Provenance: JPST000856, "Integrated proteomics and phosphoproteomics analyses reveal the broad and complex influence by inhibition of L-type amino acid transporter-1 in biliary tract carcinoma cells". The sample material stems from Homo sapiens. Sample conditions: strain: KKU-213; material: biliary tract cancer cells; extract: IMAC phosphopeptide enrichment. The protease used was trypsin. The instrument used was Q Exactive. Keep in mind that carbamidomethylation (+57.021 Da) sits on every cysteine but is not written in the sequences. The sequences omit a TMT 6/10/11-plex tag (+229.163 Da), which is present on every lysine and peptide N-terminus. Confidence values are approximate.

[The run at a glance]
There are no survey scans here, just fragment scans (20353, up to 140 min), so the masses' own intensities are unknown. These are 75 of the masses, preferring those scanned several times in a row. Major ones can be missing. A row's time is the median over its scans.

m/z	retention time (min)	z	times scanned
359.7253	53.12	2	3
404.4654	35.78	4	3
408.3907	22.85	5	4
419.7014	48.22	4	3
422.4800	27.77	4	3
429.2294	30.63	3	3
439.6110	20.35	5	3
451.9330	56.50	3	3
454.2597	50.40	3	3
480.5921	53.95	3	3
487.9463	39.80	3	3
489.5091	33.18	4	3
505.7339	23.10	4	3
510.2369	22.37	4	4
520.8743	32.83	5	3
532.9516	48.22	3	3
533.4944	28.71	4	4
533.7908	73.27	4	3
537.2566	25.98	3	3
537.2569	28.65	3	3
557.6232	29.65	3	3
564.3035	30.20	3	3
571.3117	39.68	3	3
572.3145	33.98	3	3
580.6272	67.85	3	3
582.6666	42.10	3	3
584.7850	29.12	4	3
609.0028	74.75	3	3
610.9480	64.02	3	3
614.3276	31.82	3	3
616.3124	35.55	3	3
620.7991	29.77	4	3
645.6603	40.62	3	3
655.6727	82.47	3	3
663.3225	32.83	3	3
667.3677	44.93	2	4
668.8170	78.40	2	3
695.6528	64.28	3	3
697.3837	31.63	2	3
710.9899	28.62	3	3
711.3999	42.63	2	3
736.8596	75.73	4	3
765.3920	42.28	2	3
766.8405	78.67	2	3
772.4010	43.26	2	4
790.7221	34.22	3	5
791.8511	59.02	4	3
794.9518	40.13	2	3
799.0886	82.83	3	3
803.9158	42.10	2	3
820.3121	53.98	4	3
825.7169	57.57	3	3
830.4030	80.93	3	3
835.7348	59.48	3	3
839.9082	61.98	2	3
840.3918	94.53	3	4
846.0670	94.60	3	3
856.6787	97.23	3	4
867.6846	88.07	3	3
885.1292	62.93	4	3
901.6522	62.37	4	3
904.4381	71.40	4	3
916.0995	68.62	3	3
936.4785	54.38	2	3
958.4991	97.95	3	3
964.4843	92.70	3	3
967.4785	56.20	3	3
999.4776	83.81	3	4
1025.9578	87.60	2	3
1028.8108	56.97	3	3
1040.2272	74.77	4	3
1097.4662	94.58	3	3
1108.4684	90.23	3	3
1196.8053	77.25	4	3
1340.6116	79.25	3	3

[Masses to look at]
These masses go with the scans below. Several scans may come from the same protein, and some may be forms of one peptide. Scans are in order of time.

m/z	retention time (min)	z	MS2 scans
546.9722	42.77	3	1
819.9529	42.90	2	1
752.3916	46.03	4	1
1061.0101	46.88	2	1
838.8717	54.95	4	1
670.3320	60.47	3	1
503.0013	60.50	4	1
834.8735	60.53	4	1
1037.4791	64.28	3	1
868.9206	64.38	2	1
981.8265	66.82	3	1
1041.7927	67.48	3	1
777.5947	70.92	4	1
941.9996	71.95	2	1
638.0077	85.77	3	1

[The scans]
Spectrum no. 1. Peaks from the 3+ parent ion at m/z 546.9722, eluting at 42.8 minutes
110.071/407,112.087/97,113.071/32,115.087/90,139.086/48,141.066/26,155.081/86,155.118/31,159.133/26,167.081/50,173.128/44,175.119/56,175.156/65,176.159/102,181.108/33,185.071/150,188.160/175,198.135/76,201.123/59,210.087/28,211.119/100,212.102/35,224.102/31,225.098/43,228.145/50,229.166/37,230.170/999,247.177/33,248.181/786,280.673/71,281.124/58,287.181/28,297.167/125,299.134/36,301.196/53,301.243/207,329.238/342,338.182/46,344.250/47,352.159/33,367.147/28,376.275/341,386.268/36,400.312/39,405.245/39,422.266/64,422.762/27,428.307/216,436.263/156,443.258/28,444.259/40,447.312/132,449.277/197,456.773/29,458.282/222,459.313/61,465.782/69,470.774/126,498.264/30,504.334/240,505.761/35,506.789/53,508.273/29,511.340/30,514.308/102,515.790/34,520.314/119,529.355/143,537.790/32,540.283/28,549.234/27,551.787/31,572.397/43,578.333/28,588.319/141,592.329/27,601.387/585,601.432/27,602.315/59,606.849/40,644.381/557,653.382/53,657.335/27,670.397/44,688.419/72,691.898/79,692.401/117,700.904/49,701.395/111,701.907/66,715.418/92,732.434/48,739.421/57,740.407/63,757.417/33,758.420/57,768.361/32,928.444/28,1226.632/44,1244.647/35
Top hit: VVT(ph)N(deam)ARSPGAK (80%); VVTNARS(ph)PGAK selected as M+1 (5%)
From: SAFB-like transcription modulator (SLTM, Q9NWH9)
Annotated peaks for the first candidate: y(1) 376.275, y(2) 447.312, y(3) 504.334, y(4) 601.387, y(4)^2+ 301.196, y(5) 688.419, y(6)^2+ 422.762, y(7)^2+ 458.282, y(8)^2+ 515.790, b(1) 329.238, b(2) 428.307, y(7)-H2O^2+ 449.277, y(8)-H2O^2+ 506.789, y(10)-H3PO4^2+ 606.849, b(3)-H3PO4 511.340, b(7)-H3PO4^2+ 470.774, a(1) 301.243, a(2) 400.312, prec-H3PO4^3+ 514.308, immonium R-NH3 112.087, cleaved tag 230.170

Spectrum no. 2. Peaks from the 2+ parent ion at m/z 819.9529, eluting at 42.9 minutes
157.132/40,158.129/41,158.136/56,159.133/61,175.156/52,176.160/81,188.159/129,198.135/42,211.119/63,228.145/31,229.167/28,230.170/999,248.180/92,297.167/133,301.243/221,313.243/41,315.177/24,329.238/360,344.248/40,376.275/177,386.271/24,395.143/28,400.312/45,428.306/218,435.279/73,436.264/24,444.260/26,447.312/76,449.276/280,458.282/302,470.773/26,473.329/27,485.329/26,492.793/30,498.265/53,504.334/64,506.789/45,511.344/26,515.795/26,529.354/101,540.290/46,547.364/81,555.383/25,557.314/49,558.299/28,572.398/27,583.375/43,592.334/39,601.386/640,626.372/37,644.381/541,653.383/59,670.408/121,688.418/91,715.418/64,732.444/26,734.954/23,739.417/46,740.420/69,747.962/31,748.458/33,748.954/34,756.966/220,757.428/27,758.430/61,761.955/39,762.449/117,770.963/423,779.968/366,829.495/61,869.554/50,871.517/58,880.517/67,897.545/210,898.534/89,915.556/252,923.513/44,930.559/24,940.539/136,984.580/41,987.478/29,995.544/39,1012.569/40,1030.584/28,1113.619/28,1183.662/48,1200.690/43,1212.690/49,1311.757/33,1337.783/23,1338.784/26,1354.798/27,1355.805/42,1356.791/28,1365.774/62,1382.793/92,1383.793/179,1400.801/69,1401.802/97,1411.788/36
Top hit: VVT(ph)N(deam)ARSPGAK (90%)
From: SAFB-like transcription modulator (SLTM, Q9NWH9)
Annotated peaks: y(1) 376.275, y(2) 447.312, y(3) 504.334, y(4) 601.386, y(5) 688.418, y(7) 915.556, y(7)^2+ 458.282, y(8) 1030.584, y(8)^2+ 515.795, b(1) 329.238, b(2) 428.306, y(4)-H2O 583.375, y(5)-H2O 670.408, y(7)-H2O 897.545, y(7)-NH3 898.534, y(7)-H2O^2+ 449.276, y(8)-H2O 1012.569, y(8)-H2O^2+ 506.789, y(9)-H3PO4 1113.619, y(9)-H3PO4^2+ 557.314, y(10)-H3PO4 1212.690, b(3)-H3PO4 511.344, b(4)-H3PO4 626.372, b(7)-H3PO4 940.539, b(7)-H3PO4^2+ 470.773, a(1) 301.243, a(2) 400.312, prec-H3PO4^2+ 770.963, int(AR) 228.145, int(ARS-H2O) 297.167, int(ARS) 315.177, cleaved tag 230.170

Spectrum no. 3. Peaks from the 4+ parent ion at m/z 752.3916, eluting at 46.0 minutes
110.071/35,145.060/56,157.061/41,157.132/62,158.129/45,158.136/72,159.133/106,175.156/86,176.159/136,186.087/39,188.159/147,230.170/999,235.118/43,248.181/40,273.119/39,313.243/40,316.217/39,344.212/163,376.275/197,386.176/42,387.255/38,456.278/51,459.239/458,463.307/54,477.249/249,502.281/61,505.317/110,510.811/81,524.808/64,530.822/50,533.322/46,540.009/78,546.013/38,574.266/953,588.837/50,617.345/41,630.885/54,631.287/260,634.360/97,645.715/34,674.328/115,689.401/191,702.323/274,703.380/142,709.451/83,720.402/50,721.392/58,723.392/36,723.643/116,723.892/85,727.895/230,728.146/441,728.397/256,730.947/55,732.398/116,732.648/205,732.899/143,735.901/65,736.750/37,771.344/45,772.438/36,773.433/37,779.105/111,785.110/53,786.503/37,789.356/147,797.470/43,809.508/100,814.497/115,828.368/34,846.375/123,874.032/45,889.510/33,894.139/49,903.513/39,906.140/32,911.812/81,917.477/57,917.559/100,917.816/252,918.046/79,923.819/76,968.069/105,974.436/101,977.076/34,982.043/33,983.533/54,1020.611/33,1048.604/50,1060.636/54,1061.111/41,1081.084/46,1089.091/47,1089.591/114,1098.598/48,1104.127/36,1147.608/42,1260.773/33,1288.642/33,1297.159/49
Top hit: NDN(deam)GASGQT(ph)SESIKKSEEK (90%)
From: SAFB-like transcription modulator (SLTM, Q9NWH9)
Annotated peaks: y(1) 376.275, y(2) 505.317, y(3) 634.360, y(4) 721.392, y(8)^3+ 546.013, y(12)^2+ 1081.084, b(1) 344.212, b(2) 459.239, b(3) 574.266, b(4) 631.287, b(5) 702.323, b(6) 789.356, b(7) 846.375, b(8) 974.436, y(4)-H2O 703.380, y(5)-H2O 1060.636, y(5)-H2O^2+ 530.822, y(6)-H2O^2+ 709.451, y(8)-H2O^2+ 809.508, y(9)-H2O^2+ 874.032, y(10)-NH3^2+ 918.046, y(11)-H3PO4^2+ 968.069, y(14)-H3PO4^2+ 1104.127, b(6)-H2O 771.344, b(7)-H2O 828.368, a(1) 316.217, a(5) 674.328, prec-H3PO4^4+ 727.895, int(SGQ) 273.119, cleaved tag 230.170, prec-H3PO4^4+ M+1 728.146, prec-H3PO4^4+ M+2 728.397

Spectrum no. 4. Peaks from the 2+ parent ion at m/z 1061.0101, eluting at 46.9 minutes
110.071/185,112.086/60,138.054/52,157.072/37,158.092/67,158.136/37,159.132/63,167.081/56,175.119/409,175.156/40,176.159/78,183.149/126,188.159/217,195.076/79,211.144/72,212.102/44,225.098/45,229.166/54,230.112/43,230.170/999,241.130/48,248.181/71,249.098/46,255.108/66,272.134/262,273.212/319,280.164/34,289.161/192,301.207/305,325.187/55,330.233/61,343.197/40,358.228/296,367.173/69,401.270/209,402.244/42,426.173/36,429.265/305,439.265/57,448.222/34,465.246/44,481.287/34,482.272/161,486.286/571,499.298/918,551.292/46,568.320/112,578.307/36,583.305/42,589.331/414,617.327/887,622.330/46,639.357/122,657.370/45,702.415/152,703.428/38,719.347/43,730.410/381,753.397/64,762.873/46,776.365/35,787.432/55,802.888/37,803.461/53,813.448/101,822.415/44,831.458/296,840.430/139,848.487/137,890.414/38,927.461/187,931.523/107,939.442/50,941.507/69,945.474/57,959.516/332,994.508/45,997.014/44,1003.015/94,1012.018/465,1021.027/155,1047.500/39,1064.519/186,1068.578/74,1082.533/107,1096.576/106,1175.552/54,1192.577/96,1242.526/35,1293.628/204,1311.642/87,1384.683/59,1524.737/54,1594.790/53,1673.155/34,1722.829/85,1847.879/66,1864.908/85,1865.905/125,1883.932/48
Top hit: AGAGMITQHSSNAS(ph)PINR (99%)
From: SAFB-like transcription modulator (SLTM, Q9NWH9)
Annotated peaks: y(1) 175.119, y(2) 289.161, y(3) 402.244, y(4) 499.298, b(1) 301.207, b(2) 358.228, b(3) 429.265, b(4) 486.286, b(5) 617.327, b(6) 730.410, b(7) 831.458, b(8) 959.516, b(9) 1096.576, b(12) 1384.683, y(1)-NH3 158.092, y(2)-NH3 272.134, y(4)-H2O 481.287, y(4)-NH3 482.272, y(5)-H3PO4 568.320, y(6)-H3PO4 639.357, y(7)-H3PO4 753.397, y(8)-H3PO4 840.430, y(9)-H3PO4 927.461, y(10)-H3PO4 1064.519, y(11)-H3PO4 1192.577, y(12)-H3PO4 1293.628, y(17)-H3PO4 1722.829, b(7)-H2O 813.448, b(8)-H2O 941.507, b(10)-H2O^2+ 583.305, b(14)-H3PO4 1524.737, b(14)-H3PO4^2+ 762.873, a(1) 273.212, a(2) 330.233, a(3) 401.270, a(5) 589.331, a(6) 702.415, a(7) 803.461, a(8) 931.523, a(9) 1068.578, prec-H3PO4^2+ 1012.018, int(PI-CO) 183.149, int(PI) 211.144, int(TQ-H2O) 212.102, int(HS) 225.098, int(TQ) 230.112, int(PIN) 325.187, int(ITQ) 343.197, int(TQH) 367.173, int(HSSN) 426.173, immonium H 110.071, immonium R-NH3 112.086, cleaved tag 230.170

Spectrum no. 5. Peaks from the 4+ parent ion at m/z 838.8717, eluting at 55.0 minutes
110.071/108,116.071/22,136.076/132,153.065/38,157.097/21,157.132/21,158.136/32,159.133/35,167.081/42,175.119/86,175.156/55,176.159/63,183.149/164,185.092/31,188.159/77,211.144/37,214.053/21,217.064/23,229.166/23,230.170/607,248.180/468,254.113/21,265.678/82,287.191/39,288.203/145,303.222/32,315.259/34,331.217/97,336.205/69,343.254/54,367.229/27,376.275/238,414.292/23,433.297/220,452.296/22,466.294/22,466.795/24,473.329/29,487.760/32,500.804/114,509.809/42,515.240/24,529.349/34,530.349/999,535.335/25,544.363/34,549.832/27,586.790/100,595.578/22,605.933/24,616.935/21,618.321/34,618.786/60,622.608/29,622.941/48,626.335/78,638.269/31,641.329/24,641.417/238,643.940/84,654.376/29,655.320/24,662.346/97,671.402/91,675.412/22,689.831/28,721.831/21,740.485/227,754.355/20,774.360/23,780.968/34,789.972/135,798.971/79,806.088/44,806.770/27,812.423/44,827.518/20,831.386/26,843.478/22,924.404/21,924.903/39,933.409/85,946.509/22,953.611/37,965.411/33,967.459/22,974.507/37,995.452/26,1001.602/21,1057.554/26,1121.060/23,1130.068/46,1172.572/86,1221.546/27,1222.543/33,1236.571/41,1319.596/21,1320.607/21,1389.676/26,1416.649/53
Top hit: GRLDSSEM(ox)DHS(ph)ENEDYTM(ox)SSPLPGK (90%)
From: Sister chromatid cohesion protein PDS5 homolog B (PDS5B, Q9NTI5)
Annotated peaks: y(1) 376.275, y(2) 433.297, y(3) 530.349, y(3)^2+ 265.678, y(5) 740.485, y(6) 827.518, b(1) 287.191, b(4) 671.402, b(4)^2+ 336.205, b(7) 974.507, b(7)^2+ 487.760, b(9) 1236.571, b(9)^2+ 618.786, b(4)-NH3 654.376, b(9)-CH4SO 1172.572, b(11)-H3PO4^2+ 721.831, b(15)-H3PO4^2+ 965.411, a(7) 946.509, immonium H 110.071, immonium Y 136.076, cleaved tag 230.170

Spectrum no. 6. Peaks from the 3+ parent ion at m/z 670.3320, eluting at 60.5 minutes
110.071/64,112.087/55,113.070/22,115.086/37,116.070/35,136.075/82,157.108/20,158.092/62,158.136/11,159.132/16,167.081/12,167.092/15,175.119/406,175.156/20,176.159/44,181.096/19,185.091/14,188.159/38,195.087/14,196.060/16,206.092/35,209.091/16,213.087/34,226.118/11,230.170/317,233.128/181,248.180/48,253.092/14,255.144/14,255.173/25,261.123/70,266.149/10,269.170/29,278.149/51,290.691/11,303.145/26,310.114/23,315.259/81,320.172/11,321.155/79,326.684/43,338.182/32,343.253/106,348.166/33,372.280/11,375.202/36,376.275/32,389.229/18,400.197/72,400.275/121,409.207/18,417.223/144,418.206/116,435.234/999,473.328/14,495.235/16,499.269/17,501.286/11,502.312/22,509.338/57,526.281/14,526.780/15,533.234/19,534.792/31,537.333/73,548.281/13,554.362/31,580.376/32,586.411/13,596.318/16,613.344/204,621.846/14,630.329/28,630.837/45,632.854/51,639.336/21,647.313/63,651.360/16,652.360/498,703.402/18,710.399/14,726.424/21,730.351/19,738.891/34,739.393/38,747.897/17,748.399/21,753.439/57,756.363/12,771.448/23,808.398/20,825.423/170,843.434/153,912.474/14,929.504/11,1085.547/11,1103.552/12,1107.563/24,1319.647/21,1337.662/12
Top hit: LGHDPYRLT(ph)PDPYR (99%)
From: Protein SON (SON, P18583)
Annotated peaks: y(1) 175.119, y(2) 338.182, y(3) 435.234, y(5) 647.313, b(1) 343.253, b(2) 400.275, b(3) 537.333, b(3)^2+ 269.170, b(4) 652.360, b(4)^2+ 326.684, b(6) 912.474, b(7)^2+ 534.792, y(1)-H2O 157.108, y(1)-NH3 158.092, y(2)-H2O 320.172, y(2)-NH3 321.155, y(3)-H2O 417.223, y(3)-NH3 418.206, y(4)-NH3 533.234, y(6)-H3PO4 730.351, y(7)-H3PO4 843.434, y(10)-H3PO4^2+ 630.329, b(7)-NH3^2+ 526.281, b(9)-H3PO4^2+ 632.854, b(11)-H3PO4^2+ 738.891, a(1) 315.259, a(2) 372.280, a(3) 509.338, int(GH-CO) 167.092, int(DP-CO) 185.091, int(GH) 195.087, int(DP) 213.087, int(PY-CO) 233.128, int(HD) 253.092, int(PY) 261.123, int(GHD) 310.114, immonium H 110.071, immonium R-NH3 112.087, immonium Y 136.075, cleaved tag 230.170, b(7)-NH3^2+ M+1 526.780, b(11)-H3PO4^2+ M+1 739.393

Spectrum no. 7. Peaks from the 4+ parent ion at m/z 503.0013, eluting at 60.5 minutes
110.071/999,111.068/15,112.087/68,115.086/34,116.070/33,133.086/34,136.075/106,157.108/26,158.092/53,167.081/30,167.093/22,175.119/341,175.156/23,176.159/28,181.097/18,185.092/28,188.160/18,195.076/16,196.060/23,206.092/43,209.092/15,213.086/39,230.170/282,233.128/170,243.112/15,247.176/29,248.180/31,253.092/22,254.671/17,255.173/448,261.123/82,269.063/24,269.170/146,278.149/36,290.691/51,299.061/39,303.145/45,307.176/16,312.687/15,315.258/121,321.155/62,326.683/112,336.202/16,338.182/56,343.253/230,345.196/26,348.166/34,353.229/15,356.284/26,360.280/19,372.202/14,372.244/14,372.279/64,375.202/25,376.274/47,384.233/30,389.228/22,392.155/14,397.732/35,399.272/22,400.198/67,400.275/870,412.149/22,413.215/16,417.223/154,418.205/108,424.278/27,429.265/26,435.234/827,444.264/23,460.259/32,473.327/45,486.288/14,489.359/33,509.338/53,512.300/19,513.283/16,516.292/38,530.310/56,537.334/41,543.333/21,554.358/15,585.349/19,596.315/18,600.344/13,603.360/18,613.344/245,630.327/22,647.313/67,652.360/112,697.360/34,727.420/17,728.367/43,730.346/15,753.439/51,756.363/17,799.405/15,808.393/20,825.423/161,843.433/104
Same neutral mass as scan 6, at another charge and at about the same time. Recurring here: that scan's b(3), b(3)^2+, b(4), b(4)^2+, y(1), y(2), y(3) and y(5).
Top hit: LGHDPYRLT(ph)PDPYR (98%)
From: Protein SON (SON, P18583)
Annotated peaks: y(1) 175.119, y(2) 338.182, y(3) 435.234, y(5) 647.313, b(1) 343.253, b(2) 400.275, b(3) 537.334, b(3)^2+ 269.170, b(4) 652.360, b(4)^2+ 326.683, y(1)-H2O 157.108, y(1)-NH3 158.092, y(2)-NH3 321.155, y(3)-H2O 417.223, y(3)-NH3 418.205, y(6)-H3PO4 730.346, y(7)-H3PO4 843.433, y(10)-H3PO4^2+ 630.327, a(1) 315.258, a(2) 372.279, a(3) 509.338, int(DP-CO) 185.092, int(DP) 213.086, int(PY-CO) 233.128, int(HD) 253.092, int(PY) 261.123, int(LT(ph)P) 392.155, int(PYRL) 530.310, immonium H 110.071, immonium R-NH3 112.087, immonium Y 136.075, cleaved tag 230.170

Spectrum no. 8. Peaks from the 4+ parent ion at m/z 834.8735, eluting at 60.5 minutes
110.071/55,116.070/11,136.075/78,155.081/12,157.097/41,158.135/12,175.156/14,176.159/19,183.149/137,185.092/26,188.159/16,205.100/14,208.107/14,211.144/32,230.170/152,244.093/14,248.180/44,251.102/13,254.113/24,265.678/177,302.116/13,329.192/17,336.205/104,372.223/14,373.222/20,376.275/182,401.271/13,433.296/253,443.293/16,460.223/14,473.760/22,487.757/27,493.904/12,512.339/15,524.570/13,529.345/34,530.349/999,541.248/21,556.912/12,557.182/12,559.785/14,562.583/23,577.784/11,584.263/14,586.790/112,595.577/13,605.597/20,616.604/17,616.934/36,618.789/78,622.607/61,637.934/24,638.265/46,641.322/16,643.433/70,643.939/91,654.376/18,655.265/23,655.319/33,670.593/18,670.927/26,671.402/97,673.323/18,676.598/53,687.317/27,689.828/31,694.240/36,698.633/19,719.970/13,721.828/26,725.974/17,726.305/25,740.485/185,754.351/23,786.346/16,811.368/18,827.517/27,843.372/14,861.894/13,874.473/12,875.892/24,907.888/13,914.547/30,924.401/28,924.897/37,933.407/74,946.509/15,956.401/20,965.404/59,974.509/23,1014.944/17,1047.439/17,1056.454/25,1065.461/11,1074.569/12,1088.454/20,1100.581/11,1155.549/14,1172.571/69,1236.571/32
Relative to scan 5, the neutral mass is about 15.99 Da lighter. The peaks in common include that scan's b(9), b(9)^2+, y(1), y(2), y(3), y(3)^2+, y(5) and y(6).
Top hit: GRLDSSEM(ox)DHS(ph)ENEDYTMSSPLPGK (99%)
From: Sister chromatid cohesion protein PDS5 homolog B (PDS5B, Q9NTI5)
Annotated peaks: y(1) 376.275, y(2) 433.296, y(3) 530.349, y(3)^2+ 265.678, y(4) 643.433, y(5) 740.485, y(6) 827.517, y(7) 914.547, y(23)^3+ 965.404, b(2) 443.293, b(4) 671.402, b(4)^2+ 336.205, b(7) 974.509, b(7)^2+ 487.757, b(9) 1236.571, b(9)^2+ 618.789, b(10)^2+ 687.317, b(15)^3+ 676.598, y(3)-H2O 512.339, b(4)-NH3 654.376, b(9)-CH4SO 1172.571, b(11)-H3PO4^2+ 721.828, b(12)-H3PO4^2+ 786.346, b(13)-H3PO4^2+ 843.372, b(14)-H3PO4^2+ 907.888, a(7) 946.509, int(PG) 155.081, int(SP-CO) 157.097, int(PL-CO) 183.149, int(SP) 185.092, int(PL) 211.144, int(EN) 244.093, immonium H 110.071, immonium Y 136.075, cleaved tag 230.170

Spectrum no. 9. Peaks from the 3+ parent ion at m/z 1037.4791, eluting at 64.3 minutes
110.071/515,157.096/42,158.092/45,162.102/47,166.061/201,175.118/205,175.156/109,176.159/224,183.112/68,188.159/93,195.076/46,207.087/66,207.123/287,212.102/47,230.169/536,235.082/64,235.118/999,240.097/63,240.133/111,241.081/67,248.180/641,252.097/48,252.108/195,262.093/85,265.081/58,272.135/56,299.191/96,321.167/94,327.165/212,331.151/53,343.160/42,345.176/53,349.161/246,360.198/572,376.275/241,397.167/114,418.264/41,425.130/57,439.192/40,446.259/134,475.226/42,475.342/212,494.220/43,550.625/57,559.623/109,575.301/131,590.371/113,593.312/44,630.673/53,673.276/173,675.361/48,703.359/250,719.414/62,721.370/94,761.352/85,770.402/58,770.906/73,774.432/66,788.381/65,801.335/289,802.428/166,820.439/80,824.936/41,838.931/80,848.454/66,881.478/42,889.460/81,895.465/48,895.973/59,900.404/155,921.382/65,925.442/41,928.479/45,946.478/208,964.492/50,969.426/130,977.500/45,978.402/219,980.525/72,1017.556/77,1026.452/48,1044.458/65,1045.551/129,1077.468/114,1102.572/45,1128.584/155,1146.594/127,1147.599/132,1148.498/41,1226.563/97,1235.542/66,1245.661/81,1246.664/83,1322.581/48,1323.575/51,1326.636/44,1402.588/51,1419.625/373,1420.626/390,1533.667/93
Top hit: S(ph)FEQVSGVTVPHNPSSAVGCGAGTDANR (99%)
From: Hyccin (HYCC1, Q9BYI3)
Annotated peaks: y(1) 175.118, y(3) 360.198, y(4) 475.226, y(8) 761.352, y(9) 921.382, y(10) 978.402, y(11) 1077.468, y(12) 1148.498, y(13) 1235.542, y(14) 1322.581, y(15) 1419.625, y(16) 1533.667, b(1) 397.167, b(3) 673.276, b(4) 801.335, b(5) 900.404, b(7) 1044.458, y(1)-NH3 158.092, y(2)-NH3 272.135, y(15)-NH3 1402.588, b(2)-H3PO4 446.259, b(3)-H3PO4 575.301, b(4)-H3PO4 703.359, b(5)-H3PO4 802.428, b(6)-H3PO4 889.460, b(6)-H2O 969.426, b(7)-H3PO4 946.478, b(7)-H2O 1026.452, b(8)-H3PO4 1045.551, b(9)-H3PO4 1146.594, b(9)-H2O 1226.563, b(10)-H3PO4 1245.661, int(PSSA) 343.160, int(SGVT) 345.176, int(PHN) 349.161, immonium H 110.071, cleaved tag 230.169, b(9)-H3PO4 M+1 1147.599, b(10)-H3PO4 M+1 1246.664, y(14) M+1 1323.575, y(15) M+1 1420.626

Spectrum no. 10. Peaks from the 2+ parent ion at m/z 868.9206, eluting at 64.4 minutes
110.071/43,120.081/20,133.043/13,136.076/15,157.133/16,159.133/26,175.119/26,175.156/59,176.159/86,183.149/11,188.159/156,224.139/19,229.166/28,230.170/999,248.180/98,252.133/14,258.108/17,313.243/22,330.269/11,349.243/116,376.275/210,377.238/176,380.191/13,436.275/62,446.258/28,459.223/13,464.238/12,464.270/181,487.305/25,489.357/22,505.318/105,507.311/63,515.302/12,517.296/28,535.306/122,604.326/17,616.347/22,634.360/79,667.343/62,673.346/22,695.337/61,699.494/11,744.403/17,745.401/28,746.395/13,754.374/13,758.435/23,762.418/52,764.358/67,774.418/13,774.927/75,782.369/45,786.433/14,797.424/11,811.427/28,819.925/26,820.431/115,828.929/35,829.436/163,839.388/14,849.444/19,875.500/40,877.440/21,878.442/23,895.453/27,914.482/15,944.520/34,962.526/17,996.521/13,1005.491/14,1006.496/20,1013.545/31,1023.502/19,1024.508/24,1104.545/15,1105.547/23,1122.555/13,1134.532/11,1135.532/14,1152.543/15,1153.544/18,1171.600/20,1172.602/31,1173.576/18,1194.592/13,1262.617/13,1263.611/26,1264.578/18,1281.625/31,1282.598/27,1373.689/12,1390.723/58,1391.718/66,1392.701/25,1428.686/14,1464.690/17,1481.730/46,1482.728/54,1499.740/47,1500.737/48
Top hit: FSACS(ph)LQEEK (99%)
From: Hyccin (HYCC1, Q9BYI3)
Annotated peaks: y(1) 376.275, y(2) 505.318, y(3) 634.360, y(4) 762.418, y(5) 875.500, b(1) 377.238, b(2) 464.270, b(3) 535.306, b(4) 695.337, y(2)-H2O 487.305, y(3)-H2O 616.347, y(4)-H2O 744.403, y(6)-H3PO4 944.520, y(7)-H3PO4 1104.545, y(9)-H3PO4 1262.617, b(2)-H2O 446.258, b(3)-H2O 517.296, b(5)-H3PO4 764.358, b(6)-H3PO4 877.440, b(7)-H3PO4 1005.491, b(8)-H3PO4 1134.532, a(1) 349.243, a(2) 436.275, a(3) 507.311, a(4) 667.343, prec-H3PO4^2+ 819.925, immonium F 120.081, immonium C(cam) 133.043, cleaved tag 230.170, b(6)-H3PO4 M+1 878.442, b(8)-H3PO4 M+1 1135.532

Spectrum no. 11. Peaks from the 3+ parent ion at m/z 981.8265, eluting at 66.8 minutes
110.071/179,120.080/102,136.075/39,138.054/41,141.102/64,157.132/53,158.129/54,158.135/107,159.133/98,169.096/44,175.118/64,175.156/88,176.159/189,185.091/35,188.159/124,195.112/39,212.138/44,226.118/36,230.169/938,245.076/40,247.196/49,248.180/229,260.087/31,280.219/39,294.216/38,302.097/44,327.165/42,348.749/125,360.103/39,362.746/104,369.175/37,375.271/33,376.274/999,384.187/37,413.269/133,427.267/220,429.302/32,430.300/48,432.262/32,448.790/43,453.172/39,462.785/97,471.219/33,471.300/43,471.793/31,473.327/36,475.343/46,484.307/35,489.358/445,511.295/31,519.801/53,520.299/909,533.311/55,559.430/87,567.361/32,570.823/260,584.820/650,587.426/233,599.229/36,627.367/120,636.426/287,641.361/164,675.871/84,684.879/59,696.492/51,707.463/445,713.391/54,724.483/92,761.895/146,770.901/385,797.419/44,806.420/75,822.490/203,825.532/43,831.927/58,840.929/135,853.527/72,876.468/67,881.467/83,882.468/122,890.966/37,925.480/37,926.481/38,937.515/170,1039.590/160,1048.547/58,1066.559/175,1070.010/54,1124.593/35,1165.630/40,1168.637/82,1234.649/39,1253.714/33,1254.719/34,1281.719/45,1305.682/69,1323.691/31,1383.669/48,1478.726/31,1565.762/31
Top hit: KHEADELSGDAS(ph)VEDDAFIK (99%)
From: SAFB-like transcription modulator (SLTM, Q9NWH9)
Annotated peaks: y(1) 376.274, y(2) 489.358, y(3) 636.426, y(4) 707.463, y(5) 822.490, y(6) 937.515, y(7) 1066.559, y(8) 1165.630, b(1) 587.426, b(1)^2+ 294.216, b(2) 724.483, b(2)^2+ 362.746, b(3) 853.527, b(3)^2+ 427.267, b(4)^2+ 462.785, b(5) 1039.590, b(5)^2+ 520.299, b(6) 1168.637, b(6)^2+ 584.820, b(7) 1281.719, b(7)^2+ 641.361, b(8)^2+ 684.879, b(9)^2+ 713.391, b(10)^2+ 770.901, b(11)^2+ 806.420, y(7)-H2O 1048.547, y(9)-H3PO4 1234.649, y(10)-H3PO4 1305.682, b(5)-H2O^2+ 511.295, b(8)-H2O^2+ 675.871, b(10)-H2O^2+ 761.895, b(11)-H2O^2+ 797.419, b(12)-H3PO4^2+ 840.929, b(16)-H3PO4^2+ 1070.010, a(1) 559.430, a(2) 696.492, a(3) 825.532, a(7) 1253.714, int(DE) 245.076, int(SGD) 260.087, int(DDA) 302.097, int(EDD) 360.103, int(HEAD) 453.172, immonium H 110.071, immonium F 120.080, cleaved tag 230.169, a(7) M+1 1254.719

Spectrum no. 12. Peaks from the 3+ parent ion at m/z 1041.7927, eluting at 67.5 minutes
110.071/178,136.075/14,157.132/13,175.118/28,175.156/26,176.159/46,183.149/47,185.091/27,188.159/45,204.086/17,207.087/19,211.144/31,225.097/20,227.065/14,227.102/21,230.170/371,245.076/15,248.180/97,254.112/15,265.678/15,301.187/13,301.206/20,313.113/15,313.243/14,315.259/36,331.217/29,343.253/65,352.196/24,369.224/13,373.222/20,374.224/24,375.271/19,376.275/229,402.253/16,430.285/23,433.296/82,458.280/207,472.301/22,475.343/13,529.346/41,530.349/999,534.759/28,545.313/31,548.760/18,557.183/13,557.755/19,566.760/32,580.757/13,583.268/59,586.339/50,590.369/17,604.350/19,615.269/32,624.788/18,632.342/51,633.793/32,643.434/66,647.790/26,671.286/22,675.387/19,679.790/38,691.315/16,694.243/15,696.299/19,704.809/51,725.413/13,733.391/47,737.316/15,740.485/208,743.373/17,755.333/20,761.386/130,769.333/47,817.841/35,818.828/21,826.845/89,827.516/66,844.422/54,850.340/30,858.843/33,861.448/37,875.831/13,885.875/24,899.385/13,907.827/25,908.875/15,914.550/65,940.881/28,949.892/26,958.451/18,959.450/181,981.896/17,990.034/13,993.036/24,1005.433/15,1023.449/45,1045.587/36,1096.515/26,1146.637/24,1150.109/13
Relative to scan 8, this peptide measures about 213.11 Da lighter. The peaks in common include that scan's y(1), y(2), y(3), y(3)^2+, y(4), y(5), y(6) and y(7). Shifted by that mass, divided by the ion's charge: scan 8's b(7) to 761.386 (b(5) here), b(9) to 1023.449 (b(7) here), b(10)^2+ to 580.757 (b(8)^2+ here).
Top hit: LDSSEM(ox)DHS(ph)ENEDYTMSSPLPGK (99%)
From: Sister chromatid cohesion protein PDS5 homolog B (PDS5B, Q9NTI5)
Annotated peaks: y(1) 376.275, y(2) 433.296, y(3) 530.349, y(3)^2+ 265.678, y(4) 643.434, y(5) 740.485, y(6) 827.516, y(7) 914.550, y(8) 1045.587, y(9) 1146.637, b(1) 343.253, b(2) 458.280, b(3) 545.313, b(4) 632.342, b(5) 761.386, b(7) 1023.449, b(8)^2+ 580.757, b(13)^2+ 907.827, b(5)-H2O 743.373, b(6)-CH4SO 844.422, b(7)-CH4SO 959.450, b(7)-H2O 1005.433, b(8)-CH4SO 1096.515, b(9)-H3PO4^2+ 615.269, b(10)-H3PO4^2+ 679.790, b(13)-H3PO4^2+ 858.843, a(1) 315.259, a(2) 430.285, a(4) 604.350, a(5) 733.391, int(PL-CO) 183.149, int(SP) 185.091, int(PL) 211.144, int(ED-H2O) 227.065, int(ED) 245.076, immonium H 110.071, immonium Y 136.075, cleaved tag 230.170

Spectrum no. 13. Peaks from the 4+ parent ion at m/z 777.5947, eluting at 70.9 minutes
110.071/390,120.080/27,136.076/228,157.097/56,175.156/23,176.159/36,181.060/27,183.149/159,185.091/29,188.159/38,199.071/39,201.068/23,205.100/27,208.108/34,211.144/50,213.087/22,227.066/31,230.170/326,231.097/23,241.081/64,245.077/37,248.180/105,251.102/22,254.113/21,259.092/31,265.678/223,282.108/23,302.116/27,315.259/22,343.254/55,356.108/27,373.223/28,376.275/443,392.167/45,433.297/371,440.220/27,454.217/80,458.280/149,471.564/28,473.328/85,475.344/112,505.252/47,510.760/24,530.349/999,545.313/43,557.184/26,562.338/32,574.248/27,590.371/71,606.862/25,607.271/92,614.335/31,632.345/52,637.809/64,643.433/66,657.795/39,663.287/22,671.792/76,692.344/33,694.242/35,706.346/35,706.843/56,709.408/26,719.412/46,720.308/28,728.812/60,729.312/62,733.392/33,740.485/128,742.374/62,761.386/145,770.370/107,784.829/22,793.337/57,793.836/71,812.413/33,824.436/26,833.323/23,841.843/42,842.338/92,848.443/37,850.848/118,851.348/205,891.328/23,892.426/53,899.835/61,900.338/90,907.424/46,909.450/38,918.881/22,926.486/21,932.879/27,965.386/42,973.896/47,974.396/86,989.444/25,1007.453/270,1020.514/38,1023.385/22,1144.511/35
Compared with scan 12, this peptide measures about 16.01 Da lighter. The peaks in common include that scan's b(4), b(5), y(1), y(2), y(3), y(3)^2+, y(4) and y(5). Shifted by that mass, divided by the ion's charge: scan 12's b(7) to 1007.453, b(13)^2+ to 899.835.
Top hit: LDSSEMDHS(ph)ENEDYTMSSPLPGK (99%)
From: Sister chromatid cohesion protein PDS5 homolog B (PDS5B, Q9NTI5)
Annotated peaks: y(1) 376.275, y(2) 433.297, y(3) 530.349, y(3)^2+ 265.678, y(4) 643.433, y(5) 740.485, b(1) 343.254, b(2) 458.280, b(3) 545.313, b(4) 632.345, b(5) 761.386, b(6) 892.426, b(7) 1007.453, b(8) 1144.511, b(13)^2+ 899.835, b(4)-H2O 614.335, b(7)-H2O 989.444, b(9)-H3PO4^2+ 607.271, b(10)-H3PO4^2+ 671.792, b(11)-H3PO4^2+ 728.812, b(12)-H3PO4^2+ 793.337, b(12)-H2O^2+ 833.323, b(13)-H3PO4^2+ 850.848, b(13)-NH3^2+ 891.328, b(15)-NH3^2+ 1023.385, a(1) 315.259, a(5) 733.392, int(SP-CO) 157.097, int(PL-CO) 183.149, int(SP) 185.091, int(PL) 211.144, int(ED-H2O) 227.066, int(ED) 245.077, immonium H 110.071, immonium Y 136.076, cleaved tag 230.170, b(11)-H3PO4^2+ M+1 729.312, b(12)-H3PO4^2+ M+1 793.836, b(13)-H3PO4^2+ M+1 851.348, b(13)^2+ M+1 900.338

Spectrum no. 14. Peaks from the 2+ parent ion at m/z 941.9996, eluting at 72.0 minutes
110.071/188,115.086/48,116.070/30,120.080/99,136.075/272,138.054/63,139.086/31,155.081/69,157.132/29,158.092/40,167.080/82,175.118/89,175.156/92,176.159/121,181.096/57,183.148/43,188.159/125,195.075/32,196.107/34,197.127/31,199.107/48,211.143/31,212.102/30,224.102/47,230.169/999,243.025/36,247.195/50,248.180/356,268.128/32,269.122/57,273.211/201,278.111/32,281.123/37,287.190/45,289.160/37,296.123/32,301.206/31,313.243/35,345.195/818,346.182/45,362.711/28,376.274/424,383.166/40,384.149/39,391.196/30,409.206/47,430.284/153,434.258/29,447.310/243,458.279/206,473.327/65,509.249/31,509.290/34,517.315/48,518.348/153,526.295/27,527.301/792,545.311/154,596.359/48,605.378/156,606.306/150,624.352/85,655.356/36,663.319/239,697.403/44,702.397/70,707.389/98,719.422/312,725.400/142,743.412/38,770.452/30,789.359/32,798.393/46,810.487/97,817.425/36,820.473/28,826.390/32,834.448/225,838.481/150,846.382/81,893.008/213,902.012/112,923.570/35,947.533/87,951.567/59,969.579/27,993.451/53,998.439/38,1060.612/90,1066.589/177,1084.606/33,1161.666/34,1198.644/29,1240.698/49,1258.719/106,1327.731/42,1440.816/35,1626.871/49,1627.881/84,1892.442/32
Top hit: DLS(ph)PTLIDNSAAK (95%)
From: CTTNBP2 N-terminal-like protein (CTTNBP2NL, Q9P2B4)
Annotated peaks: y(1) 376.274, y(2) 447.310, y(3) 518.348, y(4) 605.378, y(5) 719.422, y(6) 834.448, y(7) 947.533, y(8) 1060.612, y(9) 1161.666, y(10) 1258.719, b(1) 345.195, b(2) 458.279, y(5)-NH3 702.397, y(6)-NH3 817.425, y(10)-H2O 1240.698, y(11)-H3PO4 1327.731, y(12)-H3PO4 1440.816, b(3)-H3PO4 527.301, b(4)-H3PO4 624.352, b(5)-H3PO4 725.400, b(6)-H3PO4 838.481, b(7)-H3PO4 951.567, b(8)-H3PO4 1066.589, a(2) 430.284, prec-H3PO4^2+ 893.008, int(PT-H2O) 181.096, int(PT) 199.107, cleaved tag 230.169

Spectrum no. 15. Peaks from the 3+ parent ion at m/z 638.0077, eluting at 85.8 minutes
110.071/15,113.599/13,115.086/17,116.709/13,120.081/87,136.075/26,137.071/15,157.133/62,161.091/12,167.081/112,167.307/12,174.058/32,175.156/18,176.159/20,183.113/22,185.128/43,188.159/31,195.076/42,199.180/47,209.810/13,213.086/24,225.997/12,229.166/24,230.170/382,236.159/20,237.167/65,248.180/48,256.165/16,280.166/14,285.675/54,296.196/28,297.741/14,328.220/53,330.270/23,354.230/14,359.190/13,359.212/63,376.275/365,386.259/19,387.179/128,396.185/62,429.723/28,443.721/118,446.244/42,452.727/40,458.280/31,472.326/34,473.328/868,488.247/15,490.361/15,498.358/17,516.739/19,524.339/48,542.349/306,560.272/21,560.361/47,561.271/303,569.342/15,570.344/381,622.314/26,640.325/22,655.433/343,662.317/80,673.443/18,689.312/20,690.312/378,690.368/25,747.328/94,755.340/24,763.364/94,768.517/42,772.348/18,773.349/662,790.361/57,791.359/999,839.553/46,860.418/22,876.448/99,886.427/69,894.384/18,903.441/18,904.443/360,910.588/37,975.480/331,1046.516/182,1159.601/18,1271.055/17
Top hit: ESDQ(deam)T(ph)LAALLSPK (55%); anything else (45%)
From: Protein SON (SON, P18583), if the peptide is right
Annotated peaks: y(1) 376.275, y(2) 473.328, y(2)^2+ 237.167, y(3) 560.361, y(4) 673.443, b(1) 359.212, b(2) 446.244, b(3) 561.271, b(4) 690.312, y(3)-H2O 542.349, y(4)-H2O 655.433, y(4)-H2O^2+ 328.220, y(5)-H2O 768.517, y(6)-H2O 839.553, y(7)-H2O 910.588, b(5)-H3PO4 773.349, b(6)-H3PO4 886.427, a(4) 662.317, int(LA-CO) 157.133, int(LA) 185.128, int(LAA) 256.165, cleaved tag 230.170

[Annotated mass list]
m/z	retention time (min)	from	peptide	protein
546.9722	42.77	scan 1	VVT(ph)N(deam)ARSPGAK (modification uncertain)	SLTM
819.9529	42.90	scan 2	VVT(ph)N(deam)ARSPGAK	SLTM
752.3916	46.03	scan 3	NDN(deam)GASGQT(ph)SESIKKSEEK	SLTM
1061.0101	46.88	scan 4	AGAGMITQHSSNAS(ph)PINR	SLTM
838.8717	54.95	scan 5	GRLDSSEM(ox)DHS(ph)ENEDYTM(ox)SSPLPGK	PDS5B
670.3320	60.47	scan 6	LGHDPYRLT(ph)PDPYR	SON
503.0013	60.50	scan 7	LGHDPYRLT(ph)PDPYR	SON
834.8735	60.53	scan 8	GRLDSSEM(ox)DHS(ph)ENEDYTMSSPLPGK	PDS5B
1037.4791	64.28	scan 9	S(ph)FEQVSGVTVPHNPSSAVGCGAGTDANR	HYCC1
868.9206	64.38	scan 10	FSACS(ph)LQEEK	HYCC1
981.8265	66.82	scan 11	KHEADELSGDAS(ph)VEDDAFIK	SLTM
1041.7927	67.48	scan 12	LDSSEM(ox)DHS(ph)ENEDYTMSSPLPGK	PDS5B
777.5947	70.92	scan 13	LDSSEMDHS(ph)ENEDYTMSSPLPGK	PDS5B
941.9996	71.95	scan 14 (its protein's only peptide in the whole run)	DLS(ph)PTLIDNSAAK	CTTNBP2NL (rests on one peptide)
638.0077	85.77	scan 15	ESDQ(deam)T(ph)LAALLSPK (uncertain)	SON, if the peptide is right

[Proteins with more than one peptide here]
- Scans 1, 2, 3, 4 and 11: 4 peptides of SAFB-like transcription modulator (SLTM, Q9NWH9). These scans cover residues 86-105, 415-425, 528-546 and 989-1006 of its 1034 residues.
- Scans 5, 8, 12 and 13: 2 peptides of Sister chromatid cohesion protein PDS5 homolog B (PDS5B, Q9NTI5). These scans cover residues 1172-1196 of its 1447 residues.
- Scans 9 and 10: 2 peptides of Hyccin (HYCC1, Q9BYI3). These scans cover residues 453-490 of its 521 residues.